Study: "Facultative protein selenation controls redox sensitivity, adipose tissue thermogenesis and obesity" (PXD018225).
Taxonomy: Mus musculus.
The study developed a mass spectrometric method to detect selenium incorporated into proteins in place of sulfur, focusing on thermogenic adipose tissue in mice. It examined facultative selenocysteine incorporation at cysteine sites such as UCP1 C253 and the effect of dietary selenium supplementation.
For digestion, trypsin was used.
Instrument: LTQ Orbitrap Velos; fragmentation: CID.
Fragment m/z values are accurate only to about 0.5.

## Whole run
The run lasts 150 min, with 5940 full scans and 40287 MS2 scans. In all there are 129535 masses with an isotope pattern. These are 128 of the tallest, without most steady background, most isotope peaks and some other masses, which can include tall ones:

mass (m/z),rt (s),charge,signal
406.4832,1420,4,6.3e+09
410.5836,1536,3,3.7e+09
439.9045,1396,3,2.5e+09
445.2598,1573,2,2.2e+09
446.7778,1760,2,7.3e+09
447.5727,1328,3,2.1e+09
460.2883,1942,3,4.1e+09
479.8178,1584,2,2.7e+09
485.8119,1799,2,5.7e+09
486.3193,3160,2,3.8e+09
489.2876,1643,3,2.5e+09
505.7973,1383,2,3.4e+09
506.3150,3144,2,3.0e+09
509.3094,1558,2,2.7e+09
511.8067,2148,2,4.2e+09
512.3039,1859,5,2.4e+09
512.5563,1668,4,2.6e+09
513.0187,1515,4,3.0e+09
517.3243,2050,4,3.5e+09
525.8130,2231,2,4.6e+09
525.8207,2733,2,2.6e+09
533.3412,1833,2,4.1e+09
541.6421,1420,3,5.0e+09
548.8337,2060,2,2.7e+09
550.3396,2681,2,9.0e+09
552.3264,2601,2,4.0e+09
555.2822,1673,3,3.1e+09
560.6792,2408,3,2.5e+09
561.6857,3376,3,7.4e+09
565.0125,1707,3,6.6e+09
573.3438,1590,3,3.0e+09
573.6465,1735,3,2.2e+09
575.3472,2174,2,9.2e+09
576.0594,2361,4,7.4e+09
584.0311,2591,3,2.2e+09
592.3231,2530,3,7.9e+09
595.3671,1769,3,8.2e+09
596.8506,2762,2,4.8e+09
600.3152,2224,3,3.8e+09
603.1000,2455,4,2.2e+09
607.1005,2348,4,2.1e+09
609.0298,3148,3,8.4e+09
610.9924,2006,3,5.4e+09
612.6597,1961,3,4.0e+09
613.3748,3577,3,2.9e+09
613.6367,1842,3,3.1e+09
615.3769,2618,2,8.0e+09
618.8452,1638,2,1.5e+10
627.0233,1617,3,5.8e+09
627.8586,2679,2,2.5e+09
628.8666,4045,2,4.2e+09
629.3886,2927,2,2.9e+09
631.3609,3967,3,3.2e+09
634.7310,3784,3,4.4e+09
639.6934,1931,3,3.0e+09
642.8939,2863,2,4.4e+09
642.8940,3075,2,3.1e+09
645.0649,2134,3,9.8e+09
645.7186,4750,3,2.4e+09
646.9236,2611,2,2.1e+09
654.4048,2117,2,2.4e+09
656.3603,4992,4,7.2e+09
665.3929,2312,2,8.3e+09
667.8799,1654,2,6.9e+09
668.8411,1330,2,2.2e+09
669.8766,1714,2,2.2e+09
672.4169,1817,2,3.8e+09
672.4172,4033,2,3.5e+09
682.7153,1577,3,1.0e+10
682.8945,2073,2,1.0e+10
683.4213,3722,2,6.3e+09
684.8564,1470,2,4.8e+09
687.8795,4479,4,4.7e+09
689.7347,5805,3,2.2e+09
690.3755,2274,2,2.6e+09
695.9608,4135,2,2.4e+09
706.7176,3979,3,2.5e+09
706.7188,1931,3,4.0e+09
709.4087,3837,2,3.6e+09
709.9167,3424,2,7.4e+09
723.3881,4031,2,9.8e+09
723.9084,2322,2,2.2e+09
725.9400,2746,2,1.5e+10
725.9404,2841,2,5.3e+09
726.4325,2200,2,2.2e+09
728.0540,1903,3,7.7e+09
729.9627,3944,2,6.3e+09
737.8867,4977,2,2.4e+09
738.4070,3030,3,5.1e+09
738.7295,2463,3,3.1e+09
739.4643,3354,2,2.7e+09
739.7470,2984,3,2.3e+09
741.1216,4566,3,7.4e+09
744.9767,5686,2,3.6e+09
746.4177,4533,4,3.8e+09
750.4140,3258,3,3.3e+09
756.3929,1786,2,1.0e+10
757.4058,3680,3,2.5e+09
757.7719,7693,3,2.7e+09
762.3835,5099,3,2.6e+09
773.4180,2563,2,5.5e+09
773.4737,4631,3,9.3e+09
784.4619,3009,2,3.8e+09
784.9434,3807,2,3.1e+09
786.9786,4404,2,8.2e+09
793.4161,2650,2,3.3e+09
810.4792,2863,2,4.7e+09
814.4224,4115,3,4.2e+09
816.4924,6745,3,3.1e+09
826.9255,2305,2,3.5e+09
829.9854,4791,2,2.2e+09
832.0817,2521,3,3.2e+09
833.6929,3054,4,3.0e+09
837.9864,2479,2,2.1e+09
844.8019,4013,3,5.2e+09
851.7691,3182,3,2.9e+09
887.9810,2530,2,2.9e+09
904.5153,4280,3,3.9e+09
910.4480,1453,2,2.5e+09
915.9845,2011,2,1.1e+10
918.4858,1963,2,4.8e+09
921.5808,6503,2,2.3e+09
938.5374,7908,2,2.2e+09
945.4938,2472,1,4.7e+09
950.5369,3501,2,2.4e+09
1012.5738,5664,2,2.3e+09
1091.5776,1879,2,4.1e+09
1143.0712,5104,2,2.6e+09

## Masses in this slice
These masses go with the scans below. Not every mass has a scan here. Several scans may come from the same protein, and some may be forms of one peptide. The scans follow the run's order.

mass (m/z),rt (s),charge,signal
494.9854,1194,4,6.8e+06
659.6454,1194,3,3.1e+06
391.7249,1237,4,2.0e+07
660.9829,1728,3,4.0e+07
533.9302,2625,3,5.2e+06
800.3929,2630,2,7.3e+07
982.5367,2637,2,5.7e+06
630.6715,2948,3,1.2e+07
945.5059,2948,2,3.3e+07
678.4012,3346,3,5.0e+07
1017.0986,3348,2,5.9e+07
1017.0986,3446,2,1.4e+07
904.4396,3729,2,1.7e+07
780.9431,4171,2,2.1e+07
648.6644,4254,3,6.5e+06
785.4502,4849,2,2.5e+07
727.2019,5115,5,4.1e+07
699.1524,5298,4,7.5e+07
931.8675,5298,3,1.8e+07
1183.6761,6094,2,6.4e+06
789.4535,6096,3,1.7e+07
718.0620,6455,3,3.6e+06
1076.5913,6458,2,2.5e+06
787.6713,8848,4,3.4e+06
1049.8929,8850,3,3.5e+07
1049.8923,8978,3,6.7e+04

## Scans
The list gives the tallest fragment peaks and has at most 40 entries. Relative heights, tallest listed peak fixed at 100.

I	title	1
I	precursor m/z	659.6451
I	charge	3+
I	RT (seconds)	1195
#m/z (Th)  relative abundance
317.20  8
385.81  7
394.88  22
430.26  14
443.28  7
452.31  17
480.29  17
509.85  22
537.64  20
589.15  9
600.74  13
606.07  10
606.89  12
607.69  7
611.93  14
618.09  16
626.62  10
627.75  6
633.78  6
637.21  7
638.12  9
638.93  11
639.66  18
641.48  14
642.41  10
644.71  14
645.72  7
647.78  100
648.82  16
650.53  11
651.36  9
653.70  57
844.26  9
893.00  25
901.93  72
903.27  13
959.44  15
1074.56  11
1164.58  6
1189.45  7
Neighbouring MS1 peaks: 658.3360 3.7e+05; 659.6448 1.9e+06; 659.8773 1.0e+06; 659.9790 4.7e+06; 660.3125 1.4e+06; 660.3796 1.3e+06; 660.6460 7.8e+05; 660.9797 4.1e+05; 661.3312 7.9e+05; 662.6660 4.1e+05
Annotated peaks: 901.93 b12^2, 653.70 precursor-18^3, 893.00 b12-18^2, 394.88 y6^2, 509.85 y8^2, 537.64 b6^2, 452.31 y7^2, 480.29 b5^2, 959.44 b5, 903.27 y7, 1074.56 b6, 844.26 b4 or b11^2, 1189.45 b7, 443.28 y7-18^2, 385.81 y6-18^2
Interpretation: [TMT6plex]-RC[Nethylmaleimide]VMDDDNEVRDR
Conf.: firm, 99%

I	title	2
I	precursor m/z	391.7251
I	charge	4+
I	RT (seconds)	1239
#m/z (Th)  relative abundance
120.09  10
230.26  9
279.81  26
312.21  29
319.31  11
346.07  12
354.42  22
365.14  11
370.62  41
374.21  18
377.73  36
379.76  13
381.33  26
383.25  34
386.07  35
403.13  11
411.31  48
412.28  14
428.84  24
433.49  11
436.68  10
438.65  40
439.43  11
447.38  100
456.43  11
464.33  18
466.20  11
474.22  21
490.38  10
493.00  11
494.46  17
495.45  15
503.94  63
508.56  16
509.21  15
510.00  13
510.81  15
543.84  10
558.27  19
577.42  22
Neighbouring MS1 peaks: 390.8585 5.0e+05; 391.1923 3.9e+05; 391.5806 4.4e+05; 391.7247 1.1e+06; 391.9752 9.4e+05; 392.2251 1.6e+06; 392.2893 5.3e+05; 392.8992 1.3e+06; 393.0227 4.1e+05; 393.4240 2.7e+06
Annotated peaks: 447.38 b8^2, 503.94 b9^2, 411.31 y3, 383.25 b6^2, 312.21 y2, 428.84 y8^2, 577.42 b10^2, 558.27 y4, 464.33 y9^2 or b12^3, 412.28 y3 iso1, 319.31 b4^2, 493.00 y10^2, 466.20 b2, 120.09 imm(F)
Interpretation: [TMT6plex]-VHNGAGGALFVHR
Conf.: firm, 99%

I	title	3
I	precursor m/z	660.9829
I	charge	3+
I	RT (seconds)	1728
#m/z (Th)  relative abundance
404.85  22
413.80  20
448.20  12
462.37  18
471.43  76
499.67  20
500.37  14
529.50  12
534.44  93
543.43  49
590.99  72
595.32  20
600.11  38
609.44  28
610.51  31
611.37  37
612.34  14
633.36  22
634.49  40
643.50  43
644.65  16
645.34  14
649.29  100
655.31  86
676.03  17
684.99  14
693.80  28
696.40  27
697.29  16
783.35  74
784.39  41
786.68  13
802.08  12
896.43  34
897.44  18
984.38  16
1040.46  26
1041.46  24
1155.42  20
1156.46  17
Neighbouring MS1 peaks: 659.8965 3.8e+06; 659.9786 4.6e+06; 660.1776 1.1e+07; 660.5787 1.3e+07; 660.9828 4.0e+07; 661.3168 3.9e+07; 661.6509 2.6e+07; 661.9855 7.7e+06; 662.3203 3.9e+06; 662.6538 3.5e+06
Annotated peaks: 534.44 b8-18^2, 655.31 precursor-18^3, 471.43 b6^2, 783.35 y6, 590.99 b9-18^2, 543.43 b8^2, 643.50 b10^2, 784.39 y6 iso1, 634.49 b10-18^2, 600.11 b9^2, 611.37 b3, 896.43 y7, 693.80 b11^2, 696.40 y5, 1040.46 y9, 633.36 y11-18^2, 499.67 b7^2, 413.80 b5^2, 595.32 y4, 1155.42 y10, 897.44 y7 iso1, 1156.46 y10 iso1, 697.29 y5 iso1, 612.34 b3 iso1, 684.99 b11-18^2, 448.20 y3, 802.08 b13-18^2
Interpretation: [TMT6plex]-EDHSQDGSLSTFSWR
Conf.: firm, 99%

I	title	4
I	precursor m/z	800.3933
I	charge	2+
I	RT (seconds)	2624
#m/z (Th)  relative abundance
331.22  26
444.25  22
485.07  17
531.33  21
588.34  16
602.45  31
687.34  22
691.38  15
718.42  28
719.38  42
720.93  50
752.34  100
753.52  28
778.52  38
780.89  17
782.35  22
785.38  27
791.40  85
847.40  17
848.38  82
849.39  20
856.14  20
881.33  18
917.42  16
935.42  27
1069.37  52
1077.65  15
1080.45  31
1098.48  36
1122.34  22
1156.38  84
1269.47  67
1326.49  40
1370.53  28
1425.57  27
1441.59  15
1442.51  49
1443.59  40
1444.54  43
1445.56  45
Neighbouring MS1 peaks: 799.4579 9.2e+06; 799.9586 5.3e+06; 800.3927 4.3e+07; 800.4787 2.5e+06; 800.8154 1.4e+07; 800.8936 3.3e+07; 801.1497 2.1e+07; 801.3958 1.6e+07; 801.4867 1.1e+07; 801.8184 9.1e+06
Annotated peaks: 752.34 y5, 791.40 precursor-18^2, 1156.38 y9, 848.38 b6, 1269.47 y10, 1069.37 y8, 719.38 b5, 1326.49 b9, 1098.48 b8, 1080.45 b8-18, 753.52 y5 iso1, 935.42 b7, 1425.57 b10, 331.22 b1, 444.25 b2, 531.33 b3, 849.39 b6 iso1, 881.33 y6, 485.07 y3-17, 917.42 b7-18, 588.34 b4, 691.38 a5
Interpretation: [TMT6plex]-TLSGMESYC[Nethylmaleimide]VR
Conf.: firm, 99%

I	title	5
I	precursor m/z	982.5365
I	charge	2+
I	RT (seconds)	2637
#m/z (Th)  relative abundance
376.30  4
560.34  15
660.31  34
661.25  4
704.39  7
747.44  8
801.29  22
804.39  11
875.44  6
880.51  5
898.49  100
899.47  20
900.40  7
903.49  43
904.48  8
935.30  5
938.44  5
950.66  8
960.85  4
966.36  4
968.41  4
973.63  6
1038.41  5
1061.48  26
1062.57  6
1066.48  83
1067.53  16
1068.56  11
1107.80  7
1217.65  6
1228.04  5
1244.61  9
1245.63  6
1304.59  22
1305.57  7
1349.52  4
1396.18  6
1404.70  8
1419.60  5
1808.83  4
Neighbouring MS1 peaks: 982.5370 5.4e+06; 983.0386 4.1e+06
Annotated peaks: 898.49 y7, 1066.48 b8, 903.49 b7, 660.31 b4, 1061.48 y8, 1304.59 y11, 801.29 y6, 899.47 y7 iso1, 1067.53 b8 iso1, 560.34 y3, 804.39 b6, 1404.70 b12, 904.48 b7 iso1, 747.44 b5, 704.39 y5, 1305.57 y11 iso1, 875.44 a7, 1217.65 y10, 1062.57 y8 iso1, 973.63 precursor-18^2, 880.51 y7-18, 1419.60 y12, 661.25 b4 iso1, 376.30 y1
Interpretation: [TMT6plex]-AMLDSGVYPPGSPSK[TMT6plex]
Conf.: firm, 99%

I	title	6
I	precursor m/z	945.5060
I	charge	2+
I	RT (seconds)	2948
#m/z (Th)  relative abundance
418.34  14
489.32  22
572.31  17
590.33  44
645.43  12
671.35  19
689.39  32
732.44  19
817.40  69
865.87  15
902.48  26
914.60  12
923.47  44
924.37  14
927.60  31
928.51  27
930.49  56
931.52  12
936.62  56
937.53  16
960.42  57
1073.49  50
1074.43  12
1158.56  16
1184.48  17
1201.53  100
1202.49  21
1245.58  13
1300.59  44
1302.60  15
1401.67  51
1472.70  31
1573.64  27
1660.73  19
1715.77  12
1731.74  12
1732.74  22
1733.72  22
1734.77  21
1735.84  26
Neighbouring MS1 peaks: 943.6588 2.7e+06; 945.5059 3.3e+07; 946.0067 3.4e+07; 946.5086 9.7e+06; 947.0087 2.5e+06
Annotated peaks: 1201.53 y10, 817.40 b6, 960.42 y8, 930.49 b7, 936.62 precursor-18^2, 1401.67 y12, 1073.49 y9, 1300.59 y11, 590.33 b4, 689.39 b5, 1472.70 y13, 1573.64 y14, 902.48 a7, 489.32 b3, 1202.49 y10 iso1, 732.44 y7, 671.35 b5-18, 572.31 b4-18, 1184.48 y10-17, 1158.56 b8, 1302.60 b10, 418.34 b2, 1245.58 b9, 1715.77 b14, 1074.43 y9 iso1, 645.43 y6, 931.52 b7 iso1
Interpretation: [TMT6plex]-STATVQIC[Nethylmaleimide]SGSVNLR
Conf.: firm, 99%

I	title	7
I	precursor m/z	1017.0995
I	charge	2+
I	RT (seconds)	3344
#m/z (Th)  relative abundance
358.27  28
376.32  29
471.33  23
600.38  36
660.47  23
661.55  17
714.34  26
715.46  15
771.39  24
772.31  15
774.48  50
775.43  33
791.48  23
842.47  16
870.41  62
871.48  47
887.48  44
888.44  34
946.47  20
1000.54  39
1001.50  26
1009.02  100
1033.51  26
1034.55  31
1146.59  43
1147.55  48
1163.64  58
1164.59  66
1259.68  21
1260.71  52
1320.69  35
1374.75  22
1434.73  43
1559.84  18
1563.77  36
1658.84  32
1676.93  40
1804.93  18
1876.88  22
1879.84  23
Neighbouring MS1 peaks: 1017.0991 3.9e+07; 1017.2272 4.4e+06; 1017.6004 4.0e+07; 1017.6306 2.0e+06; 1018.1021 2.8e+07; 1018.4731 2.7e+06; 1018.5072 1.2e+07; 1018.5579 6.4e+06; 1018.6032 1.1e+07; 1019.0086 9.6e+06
Annotated peaks: 1009.02 precursor-17^2, 870.41 b6, 1163.64 y8, 774.48 y5, 887.48 y6, 1146.59 b8, 1000.54 y7, 600.38 b3, 376.32 y1, 358.27 b1 or y1-18, 1001.50 y7 iso1, 714.34 b4, 1033.51 b7, 771.39 b5, 660.47 y4 or y10^2, 471.33 b2, 1259.68 b9, 842.47 a6, 772.31 b5 iso1, 715.46 b4 iso1
Interpretation: [TMT6plex]-QIENGVYLINGQVK[TMT6plex]
Conf.: firm, 99%

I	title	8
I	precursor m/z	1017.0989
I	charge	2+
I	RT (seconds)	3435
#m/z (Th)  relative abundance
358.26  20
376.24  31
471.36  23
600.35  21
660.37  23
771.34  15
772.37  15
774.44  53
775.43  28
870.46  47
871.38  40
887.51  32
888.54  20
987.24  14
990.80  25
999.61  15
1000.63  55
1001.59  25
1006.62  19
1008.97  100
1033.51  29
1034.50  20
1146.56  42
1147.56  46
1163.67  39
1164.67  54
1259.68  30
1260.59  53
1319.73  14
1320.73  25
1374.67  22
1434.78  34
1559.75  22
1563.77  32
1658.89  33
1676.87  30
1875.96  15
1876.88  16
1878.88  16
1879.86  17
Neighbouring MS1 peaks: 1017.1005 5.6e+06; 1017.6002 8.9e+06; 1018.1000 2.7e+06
Same precursor as scan 7, but 2 min later. Shared peaks include scan 7's b7, b8, b9, y1, y5, y6, y7 and y8.
Annotated peaks: 1008.97 precursor-17^2, 1000.63 y7, 774.44 y5, 870.46 b6, 1146.56 b8, 1163.67 y8, 1658.89 y13-17, 887.51 y6, 376.24 y1, 1259.68 b9, 1033.51 b7, 775.43 y5 iso1, 1001.59 y7 iso1, 660.37 y4, 471.36 b2, 600.35 b3, 1034.50 b7 iso1, 358.26 b1 or y1-18, 888.54 y6 iso1, 771.34 b5, 1319.73 y10
Interpretation: [TMT6plex]-QIENGVYLINGQVK[TMT6plex]
Conf.: firm, 99%

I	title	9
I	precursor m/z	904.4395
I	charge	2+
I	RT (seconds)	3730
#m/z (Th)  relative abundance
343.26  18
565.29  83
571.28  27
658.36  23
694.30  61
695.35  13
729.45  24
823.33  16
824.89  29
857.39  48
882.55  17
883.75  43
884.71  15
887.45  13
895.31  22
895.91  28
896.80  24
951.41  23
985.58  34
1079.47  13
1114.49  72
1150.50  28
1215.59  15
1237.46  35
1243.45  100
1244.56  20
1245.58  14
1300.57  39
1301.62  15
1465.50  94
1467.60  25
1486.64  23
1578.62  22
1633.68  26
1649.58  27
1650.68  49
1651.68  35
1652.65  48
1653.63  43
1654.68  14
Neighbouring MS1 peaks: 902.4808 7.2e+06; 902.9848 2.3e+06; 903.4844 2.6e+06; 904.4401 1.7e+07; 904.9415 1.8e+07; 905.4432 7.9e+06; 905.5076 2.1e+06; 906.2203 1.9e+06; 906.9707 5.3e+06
Annotated peaks: 1243.45 b8, 1465.50 y11, 565.29 y4, 1114.49 b7, 694.30 y5, 857.39 b5, 1300.57 b9, 1237.46 y10, 985.58 b6, 1150.50 y9, 571.28 b2, 1633.68 b11, 729.45 b4, 658.36 b3, 1486.64 b10, 951.41 y7, 895.31 precursor-18^2, 1244.56 b8 iso1, 343.26 b1, 823.33 y6, 1215.59 a8, 1301.62 b9 iso1, 695.35 y5 iso1, 1079.47 y8
Interpretation: [TMT6plex]-LC[Nethylmaleimide]SAQQEEGWFR
Conf.: firm, 99%

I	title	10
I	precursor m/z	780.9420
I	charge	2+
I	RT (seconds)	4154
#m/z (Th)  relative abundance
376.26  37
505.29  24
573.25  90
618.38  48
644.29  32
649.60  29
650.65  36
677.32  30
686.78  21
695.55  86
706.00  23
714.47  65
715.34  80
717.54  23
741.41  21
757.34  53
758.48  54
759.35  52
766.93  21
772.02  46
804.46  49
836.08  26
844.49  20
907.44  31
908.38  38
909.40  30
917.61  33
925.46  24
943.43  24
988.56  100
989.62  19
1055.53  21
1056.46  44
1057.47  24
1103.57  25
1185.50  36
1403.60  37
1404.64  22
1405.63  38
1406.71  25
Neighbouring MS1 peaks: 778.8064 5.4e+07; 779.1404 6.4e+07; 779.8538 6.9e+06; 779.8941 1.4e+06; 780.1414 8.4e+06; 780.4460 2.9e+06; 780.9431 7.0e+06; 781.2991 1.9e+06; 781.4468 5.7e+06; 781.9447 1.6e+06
Annotated peaks: 988.56 y7, 573.25 b2, 757.34 b4, 804.46 y5, 618.38 y3, 772.02 precursor-18^2, 1056.46 b7, 376.26 y1, 1185.50 b8, 917.61 y6, 644.29 b3, 1103.57 y8, 505.29 y2, 943.43 b6, 925.46 b6-18, 1057.47 b7 iso1, 717.54 y4, 844.49 b5, 989.62 y7 iso1
Interpretation: [TMT6plex]-C[Nethylmaleimide]DAISVLEK[TMT6plex]
Conf.: firm, 99%

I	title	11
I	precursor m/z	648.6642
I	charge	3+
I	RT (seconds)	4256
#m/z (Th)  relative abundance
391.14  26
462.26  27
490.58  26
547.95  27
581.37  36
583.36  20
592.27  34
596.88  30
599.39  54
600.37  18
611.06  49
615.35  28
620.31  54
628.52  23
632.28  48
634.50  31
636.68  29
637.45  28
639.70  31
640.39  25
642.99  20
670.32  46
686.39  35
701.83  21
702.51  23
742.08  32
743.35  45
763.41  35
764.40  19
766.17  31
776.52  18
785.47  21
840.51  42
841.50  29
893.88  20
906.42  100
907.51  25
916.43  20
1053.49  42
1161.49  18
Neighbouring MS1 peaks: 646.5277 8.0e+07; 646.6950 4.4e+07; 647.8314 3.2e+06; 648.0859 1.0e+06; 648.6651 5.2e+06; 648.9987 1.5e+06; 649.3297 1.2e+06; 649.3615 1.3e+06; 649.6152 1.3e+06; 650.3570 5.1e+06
Annotated peaks: 599.39 y5, 632.28 b4, 670.32 y6, 840.51 y8, 581.37 b8^2, 763.41 b5, 742.08 b11^2, 841.50 y8 iso1, 615.35 b4-17, 462.26 y4 or a2, 785.47 b12^2, 642.99 precursor-18^3, 764.40 b5 iso1, 1161.49 b8, 776.52 b12-18^2, 600.37 y5 iso1
Interpretation: [TMT6plex]-EMAAMC[Nethylmaleimide]LGLAHSLSR
Conf.: firm, 99%

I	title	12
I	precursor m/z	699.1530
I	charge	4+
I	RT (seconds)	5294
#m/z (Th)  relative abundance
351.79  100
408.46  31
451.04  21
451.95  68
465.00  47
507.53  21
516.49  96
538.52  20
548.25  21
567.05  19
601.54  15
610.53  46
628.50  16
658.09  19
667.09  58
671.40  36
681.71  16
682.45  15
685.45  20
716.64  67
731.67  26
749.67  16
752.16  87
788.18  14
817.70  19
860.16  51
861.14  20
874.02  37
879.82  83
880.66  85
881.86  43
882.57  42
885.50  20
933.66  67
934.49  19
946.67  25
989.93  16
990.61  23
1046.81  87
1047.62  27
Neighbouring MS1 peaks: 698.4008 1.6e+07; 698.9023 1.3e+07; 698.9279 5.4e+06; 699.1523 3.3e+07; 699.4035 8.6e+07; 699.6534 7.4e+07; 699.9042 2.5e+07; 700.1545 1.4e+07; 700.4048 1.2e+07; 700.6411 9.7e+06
Annotated peaks: 351.79 b2^2, 516.49 y8^2, 752.16 b10^2, 1046.81 y18^2, 451.95 y7^2, 716.64 b9^2, 933.66 y16^2, 667.09 b8^2, 860.16 y15^2, 465.00 b4^2, 610.53 b7^2, 874.02 b19^3, 408.46 b3^2, 731.67 y12^2, 946.67 b13^2, 548.25 y4, 451.04 y3, 885.50 y7-17, 538.52 b5^2, 685.45 b2-17, 817.70 b11^2, 567.05 b6^2, 989.93 y17^2, 681.71 y11^2, 749.67 b16^3, 788.18 y13^2
Interpretation: [TMT6plex]-K[TMT6plex]DLLFGSIVAMEEPTRPIYR
Conf.: firm, 99%

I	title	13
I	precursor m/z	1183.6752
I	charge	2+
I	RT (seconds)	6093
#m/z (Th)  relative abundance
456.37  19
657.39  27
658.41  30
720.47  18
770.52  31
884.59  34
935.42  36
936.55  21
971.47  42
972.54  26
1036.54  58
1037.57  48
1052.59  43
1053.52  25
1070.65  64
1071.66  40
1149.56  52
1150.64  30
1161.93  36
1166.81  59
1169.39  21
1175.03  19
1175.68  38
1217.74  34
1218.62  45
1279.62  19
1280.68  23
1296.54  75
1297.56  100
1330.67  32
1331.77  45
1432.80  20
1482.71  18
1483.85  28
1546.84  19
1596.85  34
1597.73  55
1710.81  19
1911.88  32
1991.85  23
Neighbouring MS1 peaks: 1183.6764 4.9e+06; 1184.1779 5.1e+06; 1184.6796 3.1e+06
Annotated peaks: 1296.54 y9, 1070.65 b8, 1036.54 y7, 1149.56 y8, 1052.59 b8-18, 971.47 b7, 1071.66 b8 iso1, 935.42 y6, 1596.85 y12, 884.59 b6, 1217.74 b9, 1330.67 b10, 770.52 b5, 1150.64 y8 iso1, 657.39 b4, 972.54 b7 iso1, 1053.52 b8-18 iso1, 936.55 y6 iso1, 1279.62 y9-17, 456.37 b2, 720.47 y4, 1482.71 y11
Interpretation: [TMT6plex]-LLSNINSVFLTNTNTEK[TMT6plex]
Conf.: firm, 99%

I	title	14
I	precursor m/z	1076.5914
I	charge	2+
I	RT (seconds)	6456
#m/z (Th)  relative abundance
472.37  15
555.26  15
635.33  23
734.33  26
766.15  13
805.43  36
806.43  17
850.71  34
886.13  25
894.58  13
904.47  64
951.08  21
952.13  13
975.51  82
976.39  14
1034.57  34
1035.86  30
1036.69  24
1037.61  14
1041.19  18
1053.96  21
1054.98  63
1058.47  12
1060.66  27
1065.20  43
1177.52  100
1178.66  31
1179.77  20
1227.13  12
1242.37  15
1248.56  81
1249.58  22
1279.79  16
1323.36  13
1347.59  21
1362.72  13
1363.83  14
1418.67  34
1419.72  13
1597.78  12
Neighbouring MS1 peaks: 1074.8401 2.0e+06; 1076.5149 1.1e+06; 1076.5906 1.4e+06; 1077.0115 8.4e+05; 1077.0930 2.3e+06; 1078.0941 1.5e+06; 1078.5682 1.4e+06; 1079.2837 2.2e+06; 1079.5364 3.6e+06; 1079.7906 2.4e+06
Annotated peaks: 1177.52 y10, 975.51 b7, 1248.56 y11, 904.47 b6, 805.43 b5, 1418.67 y13, 1178.66 y10 iso1, 734.33 b4, 635.33 b3, 1249.58 y11 iso1, 1347.59 y12, 806.43 b5 iso1, 555.26 y5, 472.37 b2, 976.39 b7 iso1, 1419.72 y13 iso1, 894.58 y8, 1597.78 b12
Interpretation: [TMT6plex]-IEYVAVAPWPLEPEGPR
Conf.: firm, 99%

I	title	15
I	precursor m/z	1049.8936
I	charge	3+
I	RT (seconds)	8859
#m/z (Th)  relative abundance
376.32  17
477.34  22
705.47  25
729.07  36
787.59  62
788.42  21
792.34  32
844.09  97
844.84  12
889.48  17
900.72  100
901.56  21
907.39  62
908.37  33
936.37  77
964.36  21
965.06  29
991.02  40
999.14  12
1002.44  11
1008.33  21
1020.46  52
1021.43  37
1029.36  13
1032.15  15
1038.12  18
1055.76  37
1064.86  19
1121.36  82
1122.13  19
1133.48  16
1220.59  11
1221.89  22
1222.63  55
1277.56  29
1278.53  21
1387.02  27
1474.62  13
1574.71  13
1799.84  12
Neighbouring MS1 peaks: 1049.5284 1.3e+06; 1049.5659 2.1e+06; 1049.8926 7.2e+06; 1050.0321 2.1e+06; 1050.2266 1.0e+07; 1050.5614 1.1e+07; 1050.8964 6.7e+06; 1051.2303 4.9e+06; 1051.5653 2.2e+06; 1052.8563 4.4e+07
Annotated peaks: 900.72 b16^2, 844.09 b15^2, 1121.36 b21^2, 936.37 b17^2, 787.59 b14^2, 907.39 y5, 1222.63 b23^2, 1020.46 y6, 1055.76 b20-18^2, 1021.43 y6 iso1, 729.07 b13-18^2, 908.37 y5 iso1, 792.34 y4, 1277.56 y9, 1387.02 b25^2, 705.47 y3, 477.34 y2, 964.36 b18^2, 1278.53 y9 iso1, 1008.33 b19^2, 1064.86 b20^2, 376.32 y1, 1133.48 y7, 1474.62 b13, 1574.71 y12, 1029.36 b8, 999.14 b19-18^2, 1799.84 b16, 1220.59 y8, 1002.44 y6-18
Interpretation: [TMT6plex]-AQDIEAGDGTTSVVIIAGSLLDSC[Nethylmaleimide]TK[TMT6plex]
Conf.: firm, 99%

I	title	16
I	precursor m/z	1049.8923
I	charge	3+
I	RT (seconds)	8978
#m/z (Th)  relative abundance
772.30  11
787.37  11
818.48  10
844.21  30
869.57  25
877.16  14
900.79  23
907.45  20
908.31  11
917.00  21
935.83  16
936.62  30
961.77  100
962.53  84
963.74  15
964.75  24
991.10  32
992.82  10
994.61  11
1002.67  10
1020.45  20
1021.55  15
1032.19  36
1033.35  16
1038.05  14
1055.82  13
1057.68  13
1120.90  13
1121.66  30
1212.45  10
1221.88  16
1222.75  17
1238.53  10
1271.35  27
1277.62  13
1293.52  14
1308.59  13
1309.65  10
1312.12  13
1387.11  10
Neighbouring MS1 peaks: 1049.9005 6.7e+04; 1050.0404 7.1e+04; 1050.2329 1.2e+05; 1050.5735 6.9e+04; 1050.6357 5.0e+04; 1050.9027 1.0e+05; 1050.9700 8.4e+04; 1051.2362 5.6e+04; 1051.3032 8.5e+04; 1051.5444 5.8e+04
The same precursor as scan 15, but 2 min later. Recurring here: that scan's b14^2, b15^2, b16^2, b18^2, y5, y6 and y9.
Annotated peaks: 844.21 b15^2, 964.75 b18^2, 900.79 b16^2, 1020.45 y6, 907.45 y5, 1021.55 y6 iso1, 1277.62 y9, 787.37 b14^2, 908.31 y5 iso1
Interpretation: [TMT6plex]-AQDIEAGDGTTSVVIIAGSLLDSC[Nethylmaleimide]TK[TMT6plex]
Conf.: tentative, 60%

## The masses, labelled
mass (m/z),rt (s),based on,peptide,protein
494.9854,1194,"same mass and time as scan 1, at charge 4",[TMT6plex]-RC[Nethylmaleimide]VMDDDNEVRDR,Copg1
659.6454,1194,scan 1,[TMT6plex]-RC[Nethylmaleimide]VMDDDNEVRDR,Copg1
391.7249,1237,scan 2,[TMT6plex]-VHNGAGGALFVHR,Ndufv2
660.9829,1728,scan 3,[TMT6plex]-EDHSQDGSLSTFSWR,Cspg4
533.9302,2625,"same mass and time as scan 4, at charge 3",[TMT6plex]-TLSGMESYC[Nethylmaleimide]VR,Cct4
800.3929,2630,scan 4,[TMT6plex]-TLSGMESYC[Nethylmaleimide]VR,Cct4
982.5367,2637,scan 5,[TMT6plex]-AMLDSGVYPPGSPSK[TMT6plex],Snapin
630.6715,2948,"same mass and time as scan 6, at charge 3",[TMT6plex]-STATVQIC[Nethylmaleimide]SGSVNLR,Odr4
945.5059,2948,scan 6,[TMT6plex]-STATVQIC[Nethylmaleimide]SGSVNLR,Odr4
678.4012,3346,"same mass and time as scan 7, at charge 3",[TMT6plex]-QIENGVYLINGQVK[TMT6plex],Odr4
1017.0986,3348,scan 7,[TMT6plex]-QIENGVYLINGQVK[TMT6plex],Odr4
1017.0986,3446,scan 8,[TMT6plex]-QIENGVYLINGQVK[TMT6plex],Odr4
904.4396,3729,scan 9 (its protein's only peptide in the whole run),[TMT6plex]-LC[Nethylmaleimide]SAQQEEGWFR,Rasa4 (rests on one peptide)
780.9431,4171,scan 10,[TMT6plex]-C[Nethylmaleimide]DAISVLEK[TMT6plex],Dync1li1
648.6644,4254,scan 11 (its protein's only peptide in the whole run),[TMT6plex]-EMAAMC[Nethylmaleimide]LGLAHSLSR,Nop58 (rests on one peptide)
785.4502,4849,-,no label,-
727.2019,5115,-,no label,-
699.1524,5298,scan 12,[TMT6plex]-K[TMT6plex]DLLFGSIVAMEEPTRPIYR,Cspg4
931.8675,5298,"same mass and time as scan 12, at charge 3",[TMT6plex]-K[TMT6plex]DLLFGSIVAMEEPTRPIYR,Cspg4
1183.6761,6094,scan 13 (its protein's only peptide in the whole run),[TMT6plex]-LLSNINSVFLTNTNTEK[TMT6plex],Adgre5 (rests on one peptide)
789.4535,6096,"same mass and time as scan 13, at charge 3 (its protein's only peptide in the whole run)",[TMT6plex]-LLSNINSVFLTNTNTEK[TMT6plex],Adgre5 (rests on one peptide)
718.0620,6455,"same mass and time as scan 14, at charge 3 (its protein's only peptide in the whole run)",[TMT6plex]-IEYVAVAPWPLEPEGPR,Szt2 (rests on one peptide)
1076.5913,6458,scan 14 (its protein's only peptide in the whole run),[TMT6plex]-IEYVAVAPWPLEPEGPR,Szt2 (rests on one peptide)
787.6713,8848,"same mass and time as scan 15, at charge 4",[TMT6plex]-AQDIEAGDGTTSVVIIAGSLLDSC[Nethylmaleimide]TK[TMT6plex],Cct4
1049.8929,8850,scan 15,[TMT6plex]-AQDIEAGDGTTSVVIIAGSLLDSC[Nethylmaleimide]TK[TMT6plex],Cct4
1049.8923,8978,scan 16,[TMT6plex]-AQDIEAGDGTTSVVIIAGSLLDSC[Nethylmaleimide]TK[TMT6plex] (uncertain),"Cct4, if the peptide is right"

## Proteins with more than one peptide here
- Scans 3 and 12: 2 peptides of Chondroitin sulfate proteoglycan 4 (Cspg4, Q8VHY0). These scans cover residues 1066-1085 and 1414-1428 of its 2327 residues.
- Scans 4 and 15: 2 peptides of T-complex protein 1 subunit delta (Cct4, P80315). These scans cover residues 97-122 and 442-452 of its 539 residues. Scan 16 may belong here too.
- Scans 6, 7 and 8: 2 peptides of Protein odr-4 homolog (Odr4, Q4PJX1). These scans cover residues 214-227 and 267-281 of its 447 residues.